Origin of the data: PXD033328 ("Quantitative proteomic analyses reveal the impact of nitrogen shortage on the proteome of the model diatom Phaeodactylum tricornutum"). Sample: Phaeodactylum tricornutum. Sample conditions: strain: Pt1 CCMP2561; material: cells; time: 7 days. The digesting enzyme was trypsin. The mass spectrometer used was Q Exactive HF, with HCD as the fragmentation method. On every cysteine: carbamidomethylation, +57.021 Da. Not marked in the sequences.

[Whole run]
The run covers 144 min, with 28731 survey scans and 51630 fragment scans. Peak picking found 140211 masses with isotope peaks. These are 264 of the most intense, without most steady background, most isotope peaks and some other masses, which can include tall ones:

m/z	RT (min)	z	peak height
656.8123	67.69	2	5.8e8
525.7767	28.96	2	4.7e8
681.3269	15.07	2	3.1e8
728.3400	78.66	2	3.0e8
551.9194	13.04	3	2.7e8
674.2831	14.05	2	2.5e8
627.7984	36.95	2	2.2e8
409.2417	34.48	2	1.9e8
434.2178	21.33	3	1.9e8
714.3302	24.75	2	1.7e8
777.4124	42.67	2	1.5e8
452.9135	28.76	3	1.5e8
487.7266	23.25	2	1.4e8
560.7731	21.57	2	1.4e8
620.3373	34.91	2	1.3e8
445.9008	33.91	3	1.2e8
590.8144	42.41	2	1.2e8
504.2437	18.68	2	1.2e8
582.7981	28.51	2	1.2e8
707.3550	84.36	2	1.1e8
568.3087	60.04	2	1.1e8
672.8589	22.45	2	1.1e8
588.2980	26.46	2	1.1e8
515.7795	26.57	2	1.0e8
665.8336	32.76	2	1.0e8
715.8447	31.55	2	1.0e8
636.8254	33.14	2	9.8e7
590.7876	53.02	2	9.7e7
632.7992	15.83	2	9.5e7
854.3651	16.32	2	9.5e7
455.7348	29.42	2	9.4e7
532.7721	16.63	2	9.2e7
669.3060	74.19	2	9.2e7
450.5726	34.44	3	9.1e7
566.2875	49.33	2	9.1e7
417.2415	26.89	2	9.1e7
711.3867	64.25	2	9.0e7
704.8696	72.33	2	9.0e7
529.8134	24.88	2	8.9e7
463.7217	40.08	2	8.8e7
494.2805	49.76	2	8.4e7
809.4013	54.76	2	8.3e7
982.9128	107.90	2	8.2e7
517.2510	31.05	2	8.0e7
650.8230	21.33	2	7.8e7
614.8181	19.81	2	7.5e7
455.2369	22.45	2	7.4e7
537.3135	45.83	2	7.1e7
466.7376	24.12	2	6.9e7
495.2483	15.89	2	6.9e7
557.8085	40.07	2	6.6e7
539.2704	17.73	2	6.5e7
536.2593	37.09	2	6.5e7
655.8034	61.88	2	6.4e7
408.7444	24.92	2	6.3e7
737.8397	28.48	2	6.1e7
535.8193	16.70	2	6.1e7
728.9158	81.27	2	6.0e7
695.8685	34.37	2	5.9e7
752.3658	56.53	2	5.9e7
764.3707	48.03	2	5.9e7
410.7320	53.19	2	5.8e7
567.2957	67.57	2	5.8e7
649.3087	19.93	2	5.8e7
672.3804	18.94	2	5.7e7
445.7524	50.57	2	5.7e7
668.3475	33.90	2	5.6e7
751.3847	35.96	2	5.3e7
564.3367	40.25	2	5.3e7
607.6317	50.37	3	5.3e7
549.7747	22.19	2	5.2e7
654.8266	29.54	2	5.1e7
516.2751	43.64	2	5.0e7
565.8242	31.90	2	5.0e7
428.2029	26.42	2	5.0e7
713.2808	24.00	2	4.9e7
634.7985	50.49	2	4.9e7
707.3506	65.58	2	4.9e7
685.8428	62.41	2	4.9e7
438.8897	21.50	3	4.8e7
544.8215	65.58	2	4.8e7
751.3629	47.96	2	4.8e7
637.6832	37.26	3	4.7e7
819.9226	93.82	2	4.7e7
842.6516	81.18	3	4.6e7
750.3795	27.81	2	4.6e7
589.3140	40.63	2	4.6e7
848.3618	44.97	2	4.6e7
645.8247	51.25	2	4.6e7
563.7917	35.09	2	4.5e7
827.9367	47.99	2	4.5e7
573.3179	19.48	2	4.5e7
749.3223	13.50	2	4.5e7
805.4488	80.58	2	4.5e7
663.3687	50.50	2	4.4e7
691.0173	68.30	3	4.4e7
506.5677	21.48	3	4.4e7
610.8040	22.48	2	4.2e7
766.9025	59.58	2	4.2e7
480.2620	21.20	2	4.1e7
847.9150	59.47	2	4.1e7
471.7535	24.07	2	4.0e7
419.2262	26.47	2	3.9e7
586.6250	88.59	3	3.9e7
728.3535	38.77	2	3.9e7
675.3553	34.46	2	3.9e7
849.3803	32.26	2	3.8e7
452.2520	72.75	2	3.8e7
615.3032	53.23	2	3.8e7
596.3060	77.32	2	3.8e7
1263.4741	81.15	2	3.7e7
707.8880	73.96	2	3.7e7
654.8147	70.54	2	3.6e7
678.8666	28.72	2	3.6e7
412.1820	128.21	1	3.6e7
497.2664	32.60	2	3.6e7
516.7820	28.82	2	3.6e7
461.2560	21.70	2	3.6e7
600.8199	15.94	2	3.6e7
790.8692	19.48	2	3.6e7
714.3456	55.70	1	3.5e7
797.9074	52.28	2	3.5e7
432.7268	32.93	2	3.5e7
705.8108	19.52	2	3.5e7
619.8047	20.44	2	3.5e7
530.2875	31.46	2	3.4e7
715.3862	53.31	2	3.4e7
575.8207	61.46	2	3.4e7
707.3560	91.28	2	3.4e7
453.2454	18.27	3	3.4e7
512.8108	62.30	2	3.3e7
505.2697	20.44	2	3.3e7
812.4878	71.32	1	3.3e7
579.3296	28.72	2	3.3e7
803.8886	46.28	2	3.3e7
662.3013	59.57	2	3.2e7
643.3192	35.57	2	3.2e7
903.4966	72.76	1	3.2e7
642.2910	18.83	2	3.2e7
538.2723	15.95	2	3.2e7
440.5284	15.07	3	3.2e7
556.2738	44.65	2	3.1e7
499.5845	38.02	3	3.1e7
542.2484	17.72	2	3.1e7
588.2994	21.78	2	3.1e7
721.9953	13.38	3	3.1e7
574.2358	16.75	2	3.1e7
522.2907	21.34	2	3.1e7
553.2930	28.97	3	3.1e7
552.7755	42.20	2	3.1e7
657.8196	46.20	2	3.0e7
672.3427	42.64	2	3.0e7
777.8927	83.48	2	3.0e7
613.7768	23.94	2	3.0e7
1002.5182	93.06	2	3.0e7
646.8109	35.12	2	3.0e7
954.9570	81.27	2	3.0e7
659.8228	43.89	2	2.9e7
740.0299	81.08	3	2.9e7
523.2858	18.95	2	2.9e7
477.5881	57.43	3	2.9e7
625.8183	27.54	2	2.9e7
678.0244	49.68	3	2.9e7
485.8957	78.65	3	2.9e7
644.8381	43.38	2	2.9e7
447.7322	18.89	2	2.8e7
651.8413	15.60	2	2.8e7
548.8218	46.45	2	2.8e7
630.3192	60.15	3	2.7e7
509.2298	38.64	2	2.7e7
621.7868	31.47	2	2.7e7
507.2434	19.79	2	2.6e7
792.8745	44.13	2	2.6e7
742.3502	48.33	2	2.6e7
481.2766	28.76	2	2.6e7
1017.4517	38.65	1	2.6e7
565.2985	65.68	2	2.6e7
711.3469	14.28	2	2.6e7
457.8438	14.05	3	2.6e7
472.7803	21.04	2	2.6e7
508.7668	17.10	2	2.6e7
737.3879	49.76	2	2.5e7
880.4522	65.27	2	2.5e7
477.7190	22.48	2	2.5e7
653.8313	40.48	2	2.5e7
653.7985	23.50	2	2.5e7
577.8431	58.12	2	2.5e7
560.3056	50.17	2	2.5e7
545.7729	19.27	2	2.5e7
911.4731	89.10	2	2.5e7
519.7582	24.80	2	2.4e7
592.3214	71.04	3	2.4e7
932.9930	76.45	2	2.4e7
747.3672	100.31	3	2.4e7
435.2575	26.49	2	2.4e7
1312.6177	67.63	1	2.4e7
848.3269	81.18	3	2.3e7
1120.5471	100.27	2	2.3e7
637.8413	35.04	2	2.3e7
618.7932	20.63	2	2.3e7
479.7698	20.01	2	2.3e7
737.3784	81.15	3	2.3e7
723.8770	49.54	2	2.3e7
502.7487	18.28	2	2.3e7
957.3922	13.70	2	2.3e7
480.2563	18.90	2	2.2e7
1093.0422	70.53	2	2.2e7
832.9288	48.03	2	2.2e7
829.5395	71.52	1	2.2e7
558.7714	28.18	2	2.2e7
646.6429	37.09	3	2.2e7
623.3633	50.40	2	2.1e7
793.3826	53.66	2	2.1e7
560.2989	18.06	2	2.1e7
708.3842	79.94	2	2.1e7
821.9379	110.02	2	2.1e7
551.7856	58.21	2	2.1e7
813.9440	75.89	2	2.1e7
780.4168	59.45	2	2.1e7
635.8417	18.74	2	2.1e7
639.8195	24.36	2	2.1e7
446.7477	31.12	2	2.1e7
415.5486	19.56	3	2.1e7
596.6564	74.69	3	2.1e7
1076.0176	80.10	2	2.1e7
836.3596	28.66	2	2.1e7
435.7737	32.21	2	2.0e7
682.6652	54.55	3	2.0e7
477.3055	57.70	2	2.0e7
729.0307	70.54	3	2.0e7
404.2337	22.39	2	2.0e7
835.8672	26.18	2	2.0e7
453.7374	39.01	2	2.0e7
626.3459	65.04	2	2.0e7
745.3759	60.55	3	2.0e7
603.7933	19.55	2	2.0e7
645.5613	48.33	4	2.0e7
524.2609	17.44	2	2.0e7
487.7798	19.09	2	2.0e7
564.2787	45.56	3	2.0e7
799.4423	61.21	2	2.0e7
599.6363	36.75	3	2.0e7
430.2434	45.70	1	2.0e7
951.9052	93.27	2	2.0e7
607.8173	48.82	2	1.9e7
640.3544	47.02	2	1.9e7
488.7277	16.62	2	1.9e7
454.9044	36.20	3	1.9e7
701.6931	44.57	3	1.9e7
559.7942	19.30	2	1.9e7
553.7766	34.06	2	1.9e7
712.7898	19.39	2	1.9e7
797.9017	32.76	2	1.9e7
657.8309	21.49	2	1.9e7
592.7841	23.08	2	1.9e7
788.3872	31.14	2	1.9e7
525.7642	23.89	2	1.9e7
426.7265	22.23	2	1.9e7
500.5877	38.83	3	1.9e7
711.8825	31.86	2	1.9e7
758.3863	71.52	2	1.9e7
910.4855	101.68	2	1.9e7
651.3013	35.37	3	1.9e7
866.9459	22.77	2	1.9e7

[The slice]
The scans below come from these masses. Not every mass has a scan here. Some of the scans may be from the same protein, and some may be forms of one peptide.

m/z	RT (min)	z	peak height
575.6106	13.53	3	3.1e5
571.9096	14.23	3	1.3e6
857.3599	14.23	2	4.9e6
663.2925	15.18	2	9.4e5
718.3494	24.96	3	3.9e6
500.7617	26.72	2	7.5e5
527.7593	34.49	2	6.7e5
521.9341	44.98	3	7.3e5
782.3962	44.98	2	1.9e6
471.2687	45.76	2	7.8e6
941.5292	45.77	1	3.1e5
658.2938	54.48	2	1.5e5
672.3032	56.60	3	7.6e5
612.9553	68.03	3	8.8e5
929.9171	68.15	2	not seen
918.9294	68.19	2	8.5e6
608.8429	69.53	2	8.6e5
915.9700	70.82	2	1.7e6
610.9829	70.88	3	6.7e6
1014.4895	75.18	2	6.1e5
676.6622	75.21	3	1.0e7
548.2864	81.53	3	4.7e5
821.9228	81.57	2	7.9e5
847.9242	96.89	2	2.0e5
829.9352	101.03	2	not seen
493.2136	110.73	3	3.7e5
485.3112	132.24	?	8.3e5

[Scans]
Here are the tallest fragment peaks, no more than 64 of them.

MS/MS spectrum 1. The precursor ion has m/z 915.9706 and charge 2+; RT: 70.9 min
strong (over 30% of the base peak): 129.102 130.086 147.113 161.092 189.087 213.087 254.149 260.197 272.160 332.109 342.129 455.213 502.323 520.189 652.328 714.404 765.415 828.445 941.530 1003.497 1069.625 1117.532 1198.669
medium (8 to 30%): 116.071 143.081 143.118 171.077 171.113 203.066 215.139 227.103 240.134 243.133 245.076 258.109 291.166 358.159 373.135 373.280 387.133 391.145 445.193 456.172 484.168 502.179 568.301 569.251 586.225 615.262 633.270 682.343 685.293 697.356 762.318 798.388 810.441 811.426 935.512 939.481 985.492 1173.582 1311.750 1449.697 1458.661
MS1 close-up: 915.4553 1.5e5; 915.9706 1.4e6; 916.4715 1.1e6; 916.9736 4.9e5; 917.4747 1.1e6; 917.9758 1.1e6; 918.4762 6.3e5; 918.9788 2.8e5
Annotation:
  147.113 y1
  260.197 y2
  373.280 y3
  502.323 y4
  714.404 y6
  828.445 y7
  941.530 y8
  1069.625 y9
  1198.669 y10
  1311.750 y11
  189.087 b2
  391.145 b4
  520.189 b5
  633.270 b6
  762.318 b7
  1003.497 b9
  1117.532 b10
  1458.661 b13
  129.102 y1-H2O
  130.086 y1-NH3
  810.441 y7-H2O
  811.426 y7-NH3
  171.077 b2-H2O
  258.109 b3-H2O
  373.135 b4-H2O
  502.179 b5-H2O
  615.262 b6-H2O
  985.492 b9-H2O
  161.092 a2
  203.066 internal-SD
  213.087 internal-PD
  215.139 internal-EL-CO
  243.133 internal-EL
  245.076 internal-DE
  332.109 internal-SDE
  342.129 internal-PDE
  358.159 internal-DEL
  445.193 internal-SDEL
  455.213 internal-PDEL
  456.172 internal-NPDE
  568.301 internal-PDELI
Match: STSDELEKLNPDELIK
Reliability: firm, 99%

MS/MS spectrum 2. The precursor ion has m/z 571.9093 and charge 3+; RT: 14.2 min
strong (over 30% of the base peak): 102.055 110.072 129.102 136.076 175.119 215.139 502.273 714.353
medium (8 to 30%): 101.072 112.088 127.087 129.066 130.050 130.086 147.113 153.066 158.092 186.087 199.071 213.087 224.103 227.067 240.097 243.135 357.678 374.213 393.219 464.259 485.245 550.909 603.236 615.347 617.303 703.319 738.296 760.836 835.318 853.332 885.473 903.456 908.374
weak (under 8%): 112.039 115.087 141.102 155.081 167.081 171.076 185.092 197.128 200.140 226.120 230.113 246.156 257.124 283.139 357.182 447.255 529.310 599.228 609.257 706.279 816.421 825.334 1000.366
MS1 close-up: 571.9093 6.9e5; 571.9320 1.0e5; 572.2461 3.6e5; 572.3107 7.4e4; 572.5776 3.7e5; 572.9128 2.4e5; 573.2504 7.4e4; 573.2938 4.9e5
Annotation:
  175.119 y1
  246.156 y2
  374.213 y3
  502.273 y4
  617.303 y5
  714.353 y6
  357.678 y6 2+
  130.050 b1
  603.236 b5
  853.332 b7
  1000.366 b8
  158.092 y1-NH3
  485.245 y4-NH3
  227.067 b2-H2O
  835.318 b7-H2O
  102.055 a1
  825.334 a7
  185.092 internal-PD-CO
  213.087 internal-PD
  257.124 internal-QQ
  101.072 imm. Q
  112.088 imm. R-NH3
  136.076 imm. Y
Match: [Acetyl]-SDSDRYSM[Oxidation]PDQQAR
Reliability: firm, 99%

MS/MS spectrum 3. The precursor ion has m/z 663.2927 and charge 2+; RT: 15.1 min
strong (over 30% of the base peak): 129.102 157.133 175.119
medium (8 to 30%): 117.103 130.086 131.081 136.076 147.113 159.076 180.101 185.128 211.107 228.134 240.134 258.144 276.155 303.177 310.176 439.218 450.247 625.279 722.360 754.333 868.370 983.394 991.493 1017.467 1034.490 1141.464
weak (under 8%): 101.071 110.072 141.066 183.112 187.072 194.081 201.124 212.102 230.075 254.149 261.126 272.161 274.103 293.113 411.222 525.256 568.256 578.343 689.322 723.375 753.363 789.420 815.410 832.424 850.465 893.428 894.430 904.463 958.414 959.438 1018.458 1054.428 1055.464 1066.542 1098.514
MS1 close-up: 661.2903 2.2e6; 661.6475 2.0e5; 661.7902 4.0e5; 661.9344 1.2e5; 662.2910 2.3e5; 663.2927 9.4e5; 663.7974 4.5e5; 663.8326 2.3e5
Annotation:
  147.113 y1
  276.155 y2
  439.218 y3
  568.256 y4
  625.279 y5
  754.333 y6
  868.370 y7
  983.394 y8
  1054.428 y9
  1141.464 y10
  185.128 b2
  272.161 b3
  129.102 y1-H2O
  130.086 y1-NH3
  258.144 y2-H2O
  254.149 b3-H2O
  157.133 a2
  131.081 internal-SA-CO
  141.066 internal-SA-H2O
  159.076 internal-SA
  183.112 internal-IS-H2O
  187.072 internal-AD
  201.124 internal-IS
  230.075 internal-DN
  274.103 internal-SAD
  293.113 internal-EY
  136.076 imm. Y
Match: AISADNEGEYEK
Reliability: good, 90%

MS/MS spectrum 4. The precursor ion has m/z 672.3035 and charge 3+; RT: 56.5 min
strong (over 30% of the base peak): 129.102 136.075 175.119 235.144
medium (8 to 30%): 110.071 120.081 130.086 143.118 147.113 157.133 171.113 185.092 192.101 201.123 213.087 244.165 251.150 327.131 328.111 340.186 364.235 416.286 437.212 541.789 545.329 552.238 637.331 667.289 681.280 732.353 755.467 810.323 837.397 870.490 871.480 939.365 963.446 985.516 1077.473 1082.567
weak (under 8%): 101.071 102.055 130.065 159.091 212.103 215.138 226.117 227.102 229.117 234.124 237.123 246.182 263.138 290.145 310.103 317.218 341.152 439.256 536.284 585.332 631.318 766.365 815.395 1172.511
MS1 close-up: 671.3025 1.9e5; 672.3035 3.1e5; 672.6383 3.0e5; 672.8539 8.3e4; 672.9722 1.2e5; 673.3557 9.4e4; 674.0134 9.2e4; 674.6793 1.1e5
Annotation:
  175.119 y1
  290.145 y2
  437.212 y3
  552.238 y4
  681.280 y5
  810.323 y6
  939.365 y7
  251.150 b2
  364.235 b3
  536.284 b5
  637.331 b6
  963.446 b9
  327.131 internal-PND
  102.055 imm. E
  110.071 imm. H
  120.081 imm. F
Match: LHLGDTPNDLEEEDFDR
Reliability: firm, 99%

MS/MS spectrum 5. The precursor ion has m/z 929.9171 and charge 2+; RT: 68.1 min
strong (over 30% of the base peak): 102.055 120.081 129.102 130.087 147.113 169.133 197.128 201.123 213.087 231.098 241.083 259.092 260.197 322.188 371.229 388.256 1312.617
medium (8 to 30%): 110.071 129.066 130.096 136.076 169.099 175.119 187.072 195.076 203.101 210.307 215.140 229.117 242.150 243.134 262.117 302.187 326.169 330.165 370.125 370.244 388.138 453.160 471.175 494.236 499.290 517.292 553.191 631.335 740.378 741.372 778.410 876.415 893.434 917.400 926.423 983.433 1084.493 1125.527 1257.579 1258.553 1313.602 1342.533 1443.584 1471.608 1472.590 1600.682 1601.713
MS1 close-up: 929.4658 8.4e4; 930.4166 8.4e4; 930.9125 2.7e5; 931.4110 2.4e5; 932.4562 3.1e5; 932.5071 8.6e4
Annotation:
  147.113 y1
  260.197 y2
  388.256 y3
  517.292 y4
  631.335 y5
  778.410 y6
  893.434 y7
  1257.579 y10
  259.092 b2
  388.138 b3
  1342.533 b11
  1471.608 b12
  129.102 y1-H2O
  130.087 y1-NH3
  370.244 y3-H2O
  371.229 y3-NH3
  499.290 y4-H2O
  876.415 y7-NH3
  241.083 b2-H2O
  370.125 b3-H2O
  471.175 b4-H2O
  102.055 a1
  231.098 a2
  1443.584 a12
  197.128 internal-TL-H2O
  201.123 internal-LD-CO
  215.140 internal-TL
  229.117 internal-LD
  242.150 internal-QL
  262.117 internal-FN
  120.081 imm. F
Match: EEETLDNLDFNEQLK with a sodium ion in place of a proton (+21.982 Da); the site is not settled
Reliability: good, 90%

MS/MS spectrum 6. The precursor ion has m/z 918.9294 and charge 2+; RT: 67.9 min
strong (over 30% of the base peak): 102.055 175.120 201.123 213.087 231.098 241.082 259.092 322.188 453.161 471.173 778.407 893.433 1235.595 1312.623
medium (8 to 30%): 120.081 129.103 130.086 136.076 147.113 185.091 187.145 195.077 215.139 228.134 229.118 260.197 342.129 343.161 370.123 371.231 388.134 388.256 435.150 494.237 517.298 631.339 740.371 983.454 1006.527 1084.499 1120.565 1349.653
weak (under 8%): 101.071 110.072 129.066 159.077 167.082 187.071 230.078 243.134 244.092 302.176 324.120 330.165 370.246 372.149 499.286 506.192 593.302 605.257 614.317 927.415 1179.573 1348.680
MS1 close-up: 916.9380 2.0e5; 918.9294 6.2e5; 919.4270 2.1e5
Relative to scan 5, this peptide measures about 21.98 Da lighter. Recurring here: scan 5's b3, y1, y2, y3, y4, y5, y6 and y7. Moved by the same mass: that scan's y10 to 1235.595.
Annotation:
  147.113 y1
  260.197 y2
  388.256 y3
  517.298 y4
  631.339 y5
  778.407 y6
  893.433 y7
  1006.527 y8
  1120.565 y9
  1235.595 y10
  1348.680 y11
  259.092 b2
  388.134 b3
  129.103 y1-H2O
  130.086 y1-NH3
  370.246 y3-H2O
  371.231 y3-NH3
  499.286 y4-H2O
  614.317 y5-NH3
  241.082 b2-H2O
  370.123 b3-H2O
  471.173 b4-H2O
  102.055 a1
  231.098 a2
  187.145 internal-TL-CO
  201.123 internal-LD-CO
  215.139 internal-TL
  228.134 internal-NL
  229.118 internal-LD
  230.078 internal-DN
  244.092 internal-NE
  330.165 internal-TLD
  343.161 internal-LDN
  372.149 internal-NEQ
  506.192 internal-DFNE
  101.071 imm. Q
  120.081 imm. F
Match: EEETLDNLDFNEQLK
Reliability: firm, 99%

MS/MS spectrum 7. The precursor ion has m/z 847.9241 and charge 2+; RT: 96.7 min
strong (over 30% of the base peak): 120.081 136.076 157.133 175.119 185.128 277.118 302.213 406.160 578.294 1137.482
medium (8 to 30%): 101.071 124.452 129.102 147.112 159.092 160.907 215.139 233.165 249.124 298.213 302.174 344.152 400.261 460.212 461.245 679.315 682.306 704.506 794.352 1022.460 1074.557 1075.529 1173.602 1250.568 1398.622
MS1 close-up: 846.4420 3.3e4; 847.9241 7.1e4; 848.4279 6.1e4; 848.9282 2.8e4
Annotation:
  175.119 y1
  679.315 y6
  794.352 y7
  1022.460 y9
  1137.482 y10
  1250.568 y11
  185.128 b2
  298.213 b3
  157.133 a2
  120.081 imm. F
Match: AIIFIDEVDSLCGSR
Reliability: firm, 99%

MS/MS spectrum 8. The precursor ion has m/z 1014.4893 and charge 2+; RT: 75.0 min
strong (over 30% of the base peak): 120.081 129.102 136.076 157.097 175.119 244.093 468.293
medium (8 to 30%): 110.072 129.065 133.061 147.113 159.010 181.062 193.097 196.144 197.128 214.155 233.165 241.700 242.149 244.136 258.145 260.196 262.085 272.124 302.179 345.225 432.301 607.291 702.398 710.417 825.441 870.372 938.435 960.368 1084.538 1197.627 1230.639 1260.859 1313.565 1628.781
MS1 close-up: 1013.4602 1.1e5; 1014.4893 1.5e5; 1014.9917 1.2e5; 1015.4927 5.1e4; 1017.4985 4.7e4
Annotation:
  147.113 y1
  260.196 y2
  468.293 y4
  710.417 y6
  825.441 y7
  1084.538 y9
  1197.627 y10
  1628.781 y14
  157.097 b2
  272.124 b3
  129.102 a2
  110.072 imm. H
Match: GVDQTSNELCVDLEHAIK
Reliability: firm, 99%

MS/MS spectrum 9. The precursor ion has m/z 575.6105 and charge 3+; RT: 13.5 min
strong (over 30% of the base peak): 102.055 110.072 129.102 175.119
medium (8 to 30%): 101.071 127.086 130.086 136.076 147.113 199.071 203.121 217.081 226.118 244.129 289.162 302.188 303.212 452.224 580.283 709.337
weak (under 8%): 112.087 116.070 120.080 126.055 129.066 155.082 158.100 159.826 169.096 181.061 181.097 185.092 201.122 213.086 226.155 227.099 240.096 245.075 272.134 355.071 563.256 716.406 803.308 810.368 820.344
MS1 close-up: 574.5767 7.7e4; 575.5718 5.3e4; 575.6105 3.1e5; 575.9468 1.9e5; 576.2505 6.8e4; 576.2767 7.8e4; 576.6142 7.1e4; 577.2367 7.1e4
Annotation:
  175.119 y1
  289.162 y2
  452.224 y3
  580.283 y4
  709.337 y5
  810.368 y6
  244.129 b2
  272.134 y2-NH3
  563.256 y4-NH3
  226.118 b2-H2O
  227.099 b2-NH3
  101.071 imm. Q
  102.055 imm. E
  112.087 imm. R-NH3
  136.076 imm. Y
Match: KDLGQGTTNTEQYNR
Reliability: firm, 99%

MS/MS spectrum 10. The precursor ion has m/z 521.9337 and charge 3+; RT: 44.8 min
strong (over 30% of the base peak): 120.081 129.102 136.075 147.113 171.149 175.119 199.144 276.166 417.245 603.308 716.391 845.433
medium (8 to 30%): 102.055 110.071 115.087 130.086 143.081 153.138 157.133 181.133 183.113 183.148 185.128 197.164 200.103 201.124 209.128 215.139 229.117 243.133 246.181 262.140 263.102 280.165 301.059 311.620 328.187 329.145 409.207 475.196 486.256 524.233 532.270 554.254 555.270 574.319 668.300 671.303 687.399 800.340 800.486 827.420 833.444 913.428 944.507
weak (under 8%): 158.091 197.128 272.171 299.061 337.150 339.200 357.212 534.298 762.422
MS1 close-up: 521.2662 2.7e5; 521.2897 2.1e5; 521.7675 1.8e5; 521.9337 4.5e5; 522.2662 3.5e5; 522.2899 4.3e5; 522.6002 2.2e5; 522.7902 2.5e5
Annotation:
  147.113 y1
  246.181 y2
  574.319 y5
  687.399 y6
  800.486 y7
  143.081 b2
  475.196 b5
  129.102 y1-H2O
  130.086 y1-NH3
  357.212 y3-H2O
  486.256 y4-NH3
  115.087 a2
  102.055 imm. E
Match: AAANM[Oxidation]M[Oxidation]AALLAQEVK
Reliability: good, 90%
Another precursor seems to contribute: VVELADIER/2 at m/z 522.29, with y1 175.119, b2 199.144, b3 328.187, y3 417.245, y4 532.270, y5 603.308, y6 716.391, y7 845.433, y8 944.507

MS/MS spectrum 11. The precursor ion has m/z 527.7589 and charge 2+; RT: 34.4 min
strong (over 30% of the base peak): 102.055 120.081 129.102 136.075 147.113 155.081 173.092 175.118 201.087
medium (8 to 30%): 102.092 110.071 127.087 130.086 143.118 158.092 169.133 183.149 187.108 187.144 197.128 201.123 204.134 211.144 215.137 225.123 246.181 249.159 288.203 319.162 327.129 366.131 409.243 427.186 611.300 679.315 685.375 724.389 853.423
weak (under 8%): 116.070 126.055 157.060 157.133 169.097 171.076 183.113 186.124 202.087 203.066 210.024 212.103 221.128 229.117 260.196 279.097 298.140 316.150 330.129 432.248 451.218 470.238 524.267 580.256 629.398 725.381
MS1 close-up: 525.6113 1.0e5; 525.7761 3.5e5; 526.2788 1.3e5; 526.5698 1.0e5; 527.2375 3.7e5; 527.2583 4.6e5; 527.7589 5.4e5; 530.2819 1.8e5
Annotation:
  147.113 y1
  246.181 y2
  409.243 y3
  524.267 y4
  611.300 y5
  724.389 y6
  853.423 y7
  201.087 b2
  330.129 b3
  129.102 y1-H2O
  130.086 y1-NH3
  173.092 a2
  298.140 internal-LSD-H2O
  316.150 internal-LSD
  366.131 internal-SDY
  102.055 imm. E
  136.075 imm. Y
  202.087 b2 isotope
Match: AEELSDYVK as its M+1 isotope
Reliability: firm, 99%

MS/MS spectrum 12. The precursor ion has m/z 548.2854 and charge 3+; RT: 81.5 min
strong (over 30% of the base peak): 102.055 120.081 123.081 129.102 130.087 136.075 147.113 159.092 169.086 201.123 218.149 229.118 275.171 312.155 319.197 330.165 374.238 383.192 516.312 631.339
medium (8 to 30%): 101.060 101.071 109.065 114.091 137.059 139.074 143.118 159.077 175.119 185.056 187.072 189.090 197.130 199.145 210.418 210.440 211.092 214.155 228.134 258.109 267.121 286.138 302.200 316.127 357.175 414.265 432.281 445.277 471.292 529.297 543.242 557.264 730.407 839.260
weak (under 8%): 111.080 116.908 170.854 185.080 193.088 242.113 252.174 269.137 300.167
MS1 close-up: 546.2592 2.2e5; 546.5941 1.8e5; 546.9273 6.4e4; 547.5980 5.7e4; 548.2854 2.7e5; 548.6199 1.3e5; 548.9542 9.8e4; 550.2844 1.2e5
Annotation:
  147.113 y1
  218.149 y2
  275.171 y3
  374.238 y4
  445.277 y5
  516.312 y6
  631.339 y7
  730.407 y8
  557.264 b4
  129.102 y1-H2O
  130.087 y1-NH3
  201.123 y2-NH3
  101.071 a1
  214.155 a2
  228.134 internal-GAV
  258.109 internal-EGA
  286.138 internal-VEG
  357.175 internal-VEGA
  102.055 imm. E
  159.092 imm. W
Match: QIWEVEGAVDAAVGAK
Reliability: firm, 99%

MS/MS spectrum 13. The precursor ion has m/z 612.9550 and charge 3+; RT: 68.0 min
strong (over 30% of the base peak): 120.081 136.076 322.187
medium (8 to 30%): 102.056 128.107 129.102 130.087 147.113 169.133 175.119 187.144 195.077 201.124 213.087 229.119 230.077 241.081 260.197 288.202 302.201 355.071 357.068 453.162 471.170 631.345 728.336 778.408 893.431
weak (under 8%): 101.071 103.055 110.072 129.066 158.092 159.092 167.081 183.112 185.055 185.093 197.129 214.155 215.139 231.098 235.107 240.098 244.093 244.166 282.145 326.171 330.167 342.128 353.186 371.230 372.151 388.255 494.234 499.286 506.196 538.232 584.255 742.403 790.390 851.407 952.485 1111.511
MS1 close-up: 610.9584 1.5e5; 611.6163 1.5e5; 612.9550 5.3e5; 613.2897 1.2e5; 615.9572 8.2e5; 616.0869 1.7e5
The same neutral mass as scan 6, in a different charge state and at about the same time. Shared peaks include that scan's y1, y2, y3, y5, y6 and y7.
Annotation:
  147.113 y1
  260.197 y2
  388.255 y3
  631.345 y5
  778.408 y6
  893.431 y7
  129.102 y1-H2O
  130.087 y1-NH3
  371.230 y3-NH3
  499.286 y4-H2O
  241.081 b2-H2O
  471.170 b4-H2O
  584.255 b5-H2O
  102.056 a1
  231.098 a2
  330.167 internal-TLD
  372.151 internal-NEQ
  101.071 imm. Q
  120.081 imm. F
Match: EEETLDNLDFNEQLK
Reliability: good, 90%

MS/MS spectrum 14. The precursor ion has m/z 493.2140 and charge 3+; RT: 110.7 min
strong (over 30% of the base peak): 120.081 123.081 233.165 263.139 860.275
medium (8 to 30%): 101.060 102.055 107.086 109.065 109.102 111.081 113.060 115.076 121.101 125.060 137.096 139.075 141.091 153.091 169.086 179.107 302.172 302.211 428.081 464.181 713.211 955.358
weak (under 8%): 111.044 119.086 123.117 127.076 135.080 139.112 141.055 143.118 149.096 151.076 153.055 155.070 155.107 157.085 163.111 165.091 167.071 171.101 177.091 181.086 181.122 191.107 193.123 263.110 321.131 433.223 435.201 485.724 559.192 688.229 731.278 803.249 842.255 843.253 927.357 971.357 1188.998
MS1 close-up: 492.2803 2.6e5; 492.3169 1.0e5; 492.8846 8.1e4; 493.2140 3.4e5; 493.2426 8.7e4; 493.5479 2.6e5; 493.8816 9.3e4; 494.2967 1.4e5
Annotation:
  263.139 y2
  688.229 b5
  803.249 b6
  860.275 b7
  842.255 b7-H2O
  843.253 b7-NH3
  955.358 b8-H2O
  233.165 a2
  428.081 internal-NCE[Cation:Al]
  102.055 imm. E
  120.081 imm. F
Match: FINCEDGLEIPF + an aluminium ion in place of three protons (+23.958 Da) (site open)
Reliability: tentative, 40%

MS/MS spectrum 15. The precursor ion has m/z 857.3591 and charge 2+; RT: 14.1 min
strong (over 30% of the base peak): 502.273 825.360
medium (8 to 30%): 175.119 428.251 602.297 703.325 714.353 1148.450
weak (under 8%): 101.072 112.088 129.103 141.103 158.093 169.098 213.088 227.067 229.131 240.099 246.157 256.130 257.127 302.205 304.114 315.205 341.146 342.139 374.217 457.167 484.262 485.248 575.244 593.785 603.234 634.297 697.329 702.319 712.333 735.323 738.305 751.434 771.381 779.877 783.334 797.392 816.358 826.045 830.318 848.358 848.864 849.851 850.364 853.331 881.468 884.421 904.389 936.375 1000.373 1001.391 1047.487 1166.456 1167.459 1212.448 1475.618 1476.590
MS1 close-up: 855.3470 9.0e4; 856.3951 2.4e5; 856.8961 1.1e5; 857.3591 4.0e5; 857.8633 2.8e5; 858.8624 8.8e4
Same neutral mass as scan 2, at another charge and at about the same time. Recurring here: scan 2's b5, b7, b8, y1, y2, y3, y4 and y6.
Annotation:
  175.119 y1
  246.157 y2
  374.217 y3
  502.273 y4
  714.353 y6
  634.297 y10 2+
  735.323 y12 2+
  603.234 b5
  853.331 b7
  1000.373 b8
  1212.448 b10
  158.093 y1-NH3
  229.131 y2-NH3
  484.262 y4-H2O
  485.248 y4-NH3
  697.329 y6-NH3
  797.392 y7-CH4SO
  884.421 y8-CH4SO
  1047.487 y9-CH4SO
  602.297 y10-CH4SO 2+
  703.325 y12-CH4SO 2+
  227.067 b2-H2O
  936.375 b8-CH4SO
  1148.450 b10-CH4SO
  304.114 a3
  575.244 a5
  825.360 p-CH4SO 2+
  848.358 p-H2O 2+
  341.146 internal-PDQ
  101.072 imm. Q
  112.088 imm. R-NH3
  848.864 p-H2O 2+ isotope
Match: [Acetyl]-SDSDRYSM[Oxidation]PDQQAR
Reliability: firm, 99%

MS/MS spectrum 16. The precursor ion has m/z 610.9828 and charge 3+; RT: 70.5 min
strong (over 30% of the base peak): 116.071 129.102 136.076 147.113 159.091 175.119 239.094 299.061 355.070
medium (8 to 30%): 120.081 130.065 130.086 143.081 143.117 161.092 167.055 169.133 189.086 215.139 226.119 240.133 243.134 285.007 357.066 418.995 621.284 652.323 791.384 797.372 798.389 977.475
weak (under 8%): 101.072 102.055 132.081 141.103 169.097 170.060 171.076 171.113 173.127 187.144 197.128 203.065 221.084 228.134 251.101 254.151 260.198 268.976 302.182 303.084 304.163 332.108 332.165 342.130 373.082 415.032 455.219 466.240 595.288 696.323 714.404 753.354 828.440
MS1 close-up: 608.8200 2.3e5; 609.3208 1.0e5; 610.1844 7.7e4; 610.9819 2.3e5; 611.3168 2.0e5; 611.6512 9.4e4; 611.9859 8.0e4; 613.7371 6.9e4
Same neutral mass as scan 1, in a different charge state and at about the same time. The peaks in common include scan 1's b2, y1, y2, y6 and y7.
Annotation:
  147.113 y1
  260.198 y2
  187.144 y3 2+
  714.404 y6
  828.440 y7
  189.086 b2
  129.102 y1-H2O
  130.086 y1-NH3
  171.076 b2-H2O
  161.092 a2
  102.055 imm. E
Match: STSDELEKLNPDELIK
Reliability: good, 90%

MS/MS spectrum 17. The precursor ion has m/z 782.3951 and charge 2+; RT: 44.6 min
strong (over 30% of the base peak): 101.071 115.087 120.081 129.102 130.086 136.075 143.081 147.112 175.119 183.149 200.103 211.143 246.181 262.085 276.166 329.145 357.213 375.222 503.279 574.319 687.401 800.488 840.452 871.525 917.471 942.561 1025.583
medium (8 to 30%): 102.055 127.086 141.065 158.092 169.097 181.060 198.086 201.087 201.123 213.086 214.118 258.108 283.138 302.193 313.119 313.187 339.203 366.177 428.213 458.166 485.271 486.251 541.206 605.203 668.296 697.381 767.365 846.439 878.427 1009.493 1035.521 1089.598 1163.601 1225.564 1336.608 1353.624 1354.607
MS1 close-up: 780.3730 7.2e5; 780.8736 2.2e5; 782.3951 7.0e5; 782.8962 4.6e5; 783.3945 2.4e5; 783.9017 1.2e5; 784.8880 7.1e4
The same neutral mass as scan 10, in a different charge state and at about the same time. The peaks in common include that scan's b2, y1, y2, y5, y6 and y7.
Annotation:
  147.112 y1
  246.181 y2
  375.222 y3
  503.279 y4
  574.319 y5
  687.401 y6
  800.488 y7
  871.525 y8
  942.561 y9
  1089.598 y10
  143.081 b2
  214.118 b3
  129.102 y1-H2O
  130.086 y1-NH3
  357.213 y3-H2O
  485.271 y4-H2O
  486.251 y4-NH3
  458.166 b5-NH3
  605.203 b6-NH3
  115.087 a2
  200.103 internal-AQ
  258.108 internal-QE
  262.085 internal-NM[Oxidation]
  313.187 internal-LAQ
  329.145 internal-AQE
  428.213 internal-AQEV
  101.071 imm. Q
  102.055 imm. E
Match: AAANM[Oxidation]M[Oxidation]AALLAQEVK
Reliability: firm, 99%

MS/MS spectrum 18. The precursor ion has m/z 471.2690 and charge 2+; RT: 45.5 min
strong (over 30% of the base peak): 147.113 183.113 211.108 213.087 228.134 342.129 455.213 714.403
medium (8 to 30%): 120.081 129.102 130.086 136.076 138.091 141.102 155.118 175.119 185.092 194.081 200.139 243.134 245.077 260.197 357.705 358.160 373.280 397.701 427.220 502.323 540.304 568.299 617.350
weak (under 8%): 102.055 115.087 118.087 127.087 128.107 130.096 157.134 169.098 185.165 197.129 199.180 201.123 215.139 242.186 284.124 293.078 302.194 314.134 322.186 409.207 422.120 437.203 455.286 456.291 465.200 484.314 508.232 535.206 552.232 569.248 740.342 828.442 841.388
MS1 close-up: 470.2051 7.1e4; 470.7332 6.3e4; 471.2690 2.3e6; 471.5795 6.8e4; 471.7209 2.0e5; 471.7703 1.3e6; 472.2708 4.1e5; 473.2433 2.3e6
Relative to scan 16, the neutral mass is about 889.40 Da lighter. Shared peaks include that scan's y1, y2, y6 and y7.
Annotation:
  147.113 y1
  260.197 y2
  373.280 y3
  502.323 y4
  617.350 y5
  714.403 y6
  357.705 y6 2+
  828.442 y7
  228.134 b2
  129.102 y1-H2O
  130.086 y1-NH3
  242.186 y2-H2O
  484.314 y4-H2O
  211.108 b2-NH3
  552.232 b5-NH3
  200.139 a2
  342.129 internal-PDE
  358.160 internal-DEL
  455.213 internal-PDEL
  568.299 internal-PDELI
  102.055 imm. E
Match: LNPDELIK
Reliability: firm, 99%

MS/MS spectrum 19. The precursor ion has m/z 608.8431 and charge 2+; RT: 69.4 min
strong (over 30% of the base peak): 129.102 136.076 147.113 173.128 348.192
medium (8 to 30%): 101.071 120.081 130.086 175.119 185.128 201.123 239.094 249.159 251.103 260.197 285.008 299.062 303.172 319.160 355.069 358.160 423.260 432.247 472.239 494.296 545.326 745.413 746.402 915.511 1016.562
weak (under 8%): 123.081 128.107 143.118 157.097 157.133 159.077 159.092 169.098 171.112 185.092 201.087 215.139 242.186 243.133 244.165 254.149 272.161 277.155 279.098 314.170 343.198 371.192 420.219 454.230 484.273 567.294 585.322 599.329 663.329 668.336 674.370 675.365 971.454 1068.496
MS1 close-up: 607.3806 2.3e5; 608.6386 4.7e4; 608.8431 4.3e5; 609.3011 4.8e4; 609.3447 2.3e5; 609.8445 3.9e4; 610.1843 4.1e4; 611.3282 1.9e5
Annotation:
  147.113 y1
  319.160 y3
  432.247 y4
  545.326 y5
  674.370 y6
  745.413 y7
  915.511 y9
  1016.562 y10
  201.123 b2
  129.102 y1-H2O
  130.086 y1-NH3
  173.128 a2
  254.149 internal-TGL-H2O
  272.161 internal-TGL
  314.170 internal-LAE
  343.198 internal-TGLA
  371.192 internal-GLAE
Match: TVTGLAEIIGDK
Reliability: firm, 99%

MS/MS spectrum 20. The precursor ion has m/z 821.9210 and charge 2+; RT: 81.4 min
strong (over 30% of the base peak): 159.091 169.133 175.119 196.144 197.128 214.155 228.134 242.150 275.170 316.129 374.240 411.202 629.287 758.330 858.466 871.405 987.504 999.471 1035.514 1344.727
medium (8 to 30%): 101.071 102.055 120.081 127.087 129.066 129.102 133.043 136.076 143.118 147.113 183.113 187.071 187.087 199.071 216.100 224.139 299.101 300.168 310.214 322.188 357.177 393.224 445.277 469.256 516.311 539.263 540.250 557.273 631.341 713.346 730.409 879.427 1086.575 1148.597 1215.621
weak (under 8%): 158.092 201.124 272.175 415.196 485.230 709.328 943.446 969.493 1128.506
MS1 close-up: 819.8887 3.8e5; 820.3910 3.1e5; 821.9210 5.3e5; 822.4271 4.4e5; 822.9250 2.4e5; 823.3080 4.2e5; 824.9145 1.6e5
The same neutral mass as scan 12, in a different charge state and at about the same time. The peaks in common include that scan's b4, y1, y3, y4, y5, y6, y7 and y8.
Annotation:
  147.113 y1
  275.170 y3
  374.240 y4
  445.277 y5
  516.311 y6
  631.341 y7
  730.409 y8
  858.466 y10
  987.504 y11
  1086.575 y12
  1215.621 y13
  242.150 b2
  557.273 b4
  129.102 y1-H2O
  201.124 y2-NH3
  969.493 y11-H2O
  224.139 b2-H2O
  411.202 b3-NH3
  539.263 b4-H2O
  540.250 b4-NH3
  101.071 a1
  214.155 a2
  228.134 internal-GAV
  357.177 internal-VEGA
  415.196 internal-WEV
  102.055 imm. E
  159.091 imm. W
Match: QIWEVEGAVDAAVGAK
Reliability: good, 90%

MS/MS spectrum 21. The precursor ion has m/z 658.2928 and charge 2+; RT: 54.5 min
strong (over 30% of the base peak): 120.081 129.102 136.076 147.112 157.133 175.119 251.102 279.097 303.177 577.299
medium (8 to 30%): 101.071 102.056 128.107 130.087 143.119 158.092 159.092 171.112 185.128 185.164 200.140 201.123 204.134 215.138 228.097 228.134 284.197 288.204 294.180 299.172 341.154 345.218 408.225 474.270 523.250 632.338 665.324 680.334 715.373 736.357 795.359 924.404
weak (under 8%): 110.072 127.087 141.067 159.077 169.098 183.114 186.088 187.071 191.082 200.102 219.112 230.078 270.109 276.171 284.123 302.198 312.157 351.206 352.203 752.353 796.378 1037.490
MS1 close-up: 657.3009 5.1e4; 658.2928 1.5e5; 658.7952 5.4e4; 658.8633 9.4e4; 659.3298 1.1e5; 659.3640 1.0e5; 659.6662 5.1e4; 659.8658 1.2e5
Annotation:
  175.119 y1
  303.177 y2
  680.334 y5
  795.359 y6
  924.404 y7
  1037.490 y8
  279.097 b2
  158.092 y1-NH3
  251.102 a2
  101.071 imm. Q
  102.056 imm. E
  136.076 imm. Y
Match: DYLEDYVDQR
Reliability: firm, 99%

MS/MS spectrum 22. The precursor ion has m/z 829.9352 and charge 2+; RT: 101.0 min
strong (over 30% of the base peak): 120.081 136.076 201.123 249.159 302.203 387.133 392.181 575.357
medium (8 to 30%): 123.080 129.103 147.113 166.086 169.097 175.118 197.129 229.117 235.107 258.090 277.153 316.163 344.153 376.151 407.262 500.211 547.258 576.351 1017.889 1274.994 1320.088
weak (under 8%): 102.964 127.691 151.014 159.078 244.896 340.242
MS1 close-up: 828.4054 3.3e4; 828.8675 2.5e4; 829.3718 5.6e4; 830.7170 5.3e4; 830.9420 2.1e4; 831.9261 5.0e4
Annotation:
  147.113 y1
  407.262 y3
  575.357 y5
  277.153 b2
  392.181 b3
  129.103 y1-H2O
  249.159 a2
  169.097 internal-PA
  201.123 internal-TV
  229.117 internal-LD
  316.163 internal-PAF
  376.151 internal-YDP
  120.081 imm. F
  136.076 imm. Y
Match: YLDITTVYDPAFLK
Reliability: good, 90%

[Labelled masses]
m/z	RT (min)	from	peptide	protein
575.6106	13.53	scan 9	KDLGQGTTNTEQYNR	Squalene synthase (A0A8J9SQZ5)
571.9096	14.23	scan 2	[Acetyl]-SDSDRYSM[Oxidation]PDQQAR	Short-chain alcohol dehydrogenase with NAD or NADP as acceptor (B5Y5C8)
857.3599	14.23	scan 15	[Acetyl]-SDSDRYSM[Oxidation]PDQQAR	Short-chain alcohol dehydrogenase with NAD or NADP as acceptor (B5Y5C8)
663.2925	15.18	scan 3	AISADNEGEYEK	vesicle-fusing ATPase (B7GCY6)
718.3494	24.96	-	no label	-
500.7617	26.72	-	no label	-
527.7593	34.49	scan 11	AEELSDYVK as its M+1 isotope	vesicle-fusing ATPase (B7GCY6)
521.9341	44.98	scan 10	AAANM[Oxidation]M[Oxidation]AALLAQEVK	Short-chain alcohol dehydrogenase with NAD or NADP as acceptor (B5Y5C8)
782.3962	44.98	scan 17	AAANM[Oxidation]M[Oxidation]AALLAQEVK	Short-chain alcohol dehydrogenase with NAD or NADP as acceptor (B5Y5C8)
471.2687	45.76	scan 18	LNPDELIK	Short-chain alcohol dehydrogenase with NAD or NADP as acceptor (B5Y5C8)
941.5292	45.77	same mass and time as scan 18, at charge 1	LNPDELIK	Short-chain alcohol dehydrogenase with NAD or NADP as acceptor (B5Y5C8)
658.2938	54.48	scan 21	DYLEDYVDQR	Squalene synthase (A0A8J9SQZ5)
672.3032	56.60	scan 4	LHLGDTPNDLEEEDFDR	vesicle-fusing ATPase (B7GCY6)
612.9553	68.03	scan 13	EEETLDNLDFNEQLK	Short-chain alcohol dehydrogenase with NAD or NADP as acceptor (B5Y5C8)
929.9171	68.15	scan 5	EEETLDNLDFNEQLK plus a sodium ion in place of a proton (+21.982 Da), site not determined	Short-chain alcohol dehydrogenase with NAD or NADP as acceptor (B5Y5C8)
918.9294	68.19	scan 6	EEETLDNLDFNEQLK	Short-chain alcohol dehydrogenase with NAD or NADP as acceptor (B5Y5C8)
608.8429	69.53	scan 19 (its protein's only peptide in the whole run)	TVTGLAEIIGDK	Signal recognition particle SRP54 subunit M-domain domain-containing protein (A0A8J9TUT5) (rests on one peptide)
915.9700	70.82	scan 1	STSDELEKLNPDELIK	Short-chain alcohol dehydrogenase with NAD or NADP as acceptor (B5Y5C8)
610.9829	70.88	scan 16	STSDELEKLNPDELIK	Short-chain alcohol dehydrogenase with NAD or NADP as acceptor (B5Y5C8)
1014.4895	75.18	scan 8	GVDQTSNELCVDLEHAIK	Short-chain alcohol dehydrogenase with NAD or NADP as acceptor (B5Y5C8)
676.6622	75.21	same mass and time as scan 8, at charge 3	GVDQTSNELCVDLEHAIK	Short-chain alcohol dehydrogenase with NAD or NADP as acceptor (B5Y5C8)
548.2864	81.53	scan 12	QIWEVEGAVDAAVGAK	Short-chain alcohol dehydrogenase with NAD or NADP as acceptor (B5Y5C8)
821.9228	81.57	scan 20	QIWEVEGAVDAAVGAK	Short-chain alcohol dehydrogenase with NAD or NADP as acceptor (B5Y5C8)
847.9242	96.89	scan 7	AIIFIDEVDSLCGSR	vesicle-fusing ATPase (B7GCY6)
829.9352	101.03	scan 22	YLDITTVYDPAFLK	Short-chain alcohol dehydrogenase with NAD or NADP as acceptor (B5Y5C8)
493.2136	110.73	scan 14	FINCEDGLEIPF plus an aluminium ion in place of three protons (+23.958 Da), site not determined (only a guess)	Short-chain alcohol dehydrogenase with NAD or NADP as acceptor (B5Y5C8), if the peptide is right
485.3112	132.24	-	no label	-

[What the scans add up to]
- Scans 1, 2, 5, 6, 8, 10, 12, 13, 15, 16, 17, 18, 20 and 22: 8 peptides of Short-chain alcohol dehydrogenase with NAD or NADP as acceptor (PHATR_33463, B5Y5C8). These scans cover residues 2-15, 27-40, 74-107, 124-138, 196-210 and 234-249 of its 277 residues. Scan 14 may belong here too.
- Scans 3, 4, 7 and 11: 4 peptides of vesicle-fusing ATPase (PHATRDRAFT_30898, B7GCY6). These scans cover residues 16-27, 66-74, 220-234 and 303-319 of its 422 residues.
- Scans 9 and 21: 2 peptides of Squalene synthase (PTTT1_LOCUS10173, A0A8J9SQZ5). These scans cover residues 125-139 and 188-197 of its 314 residues.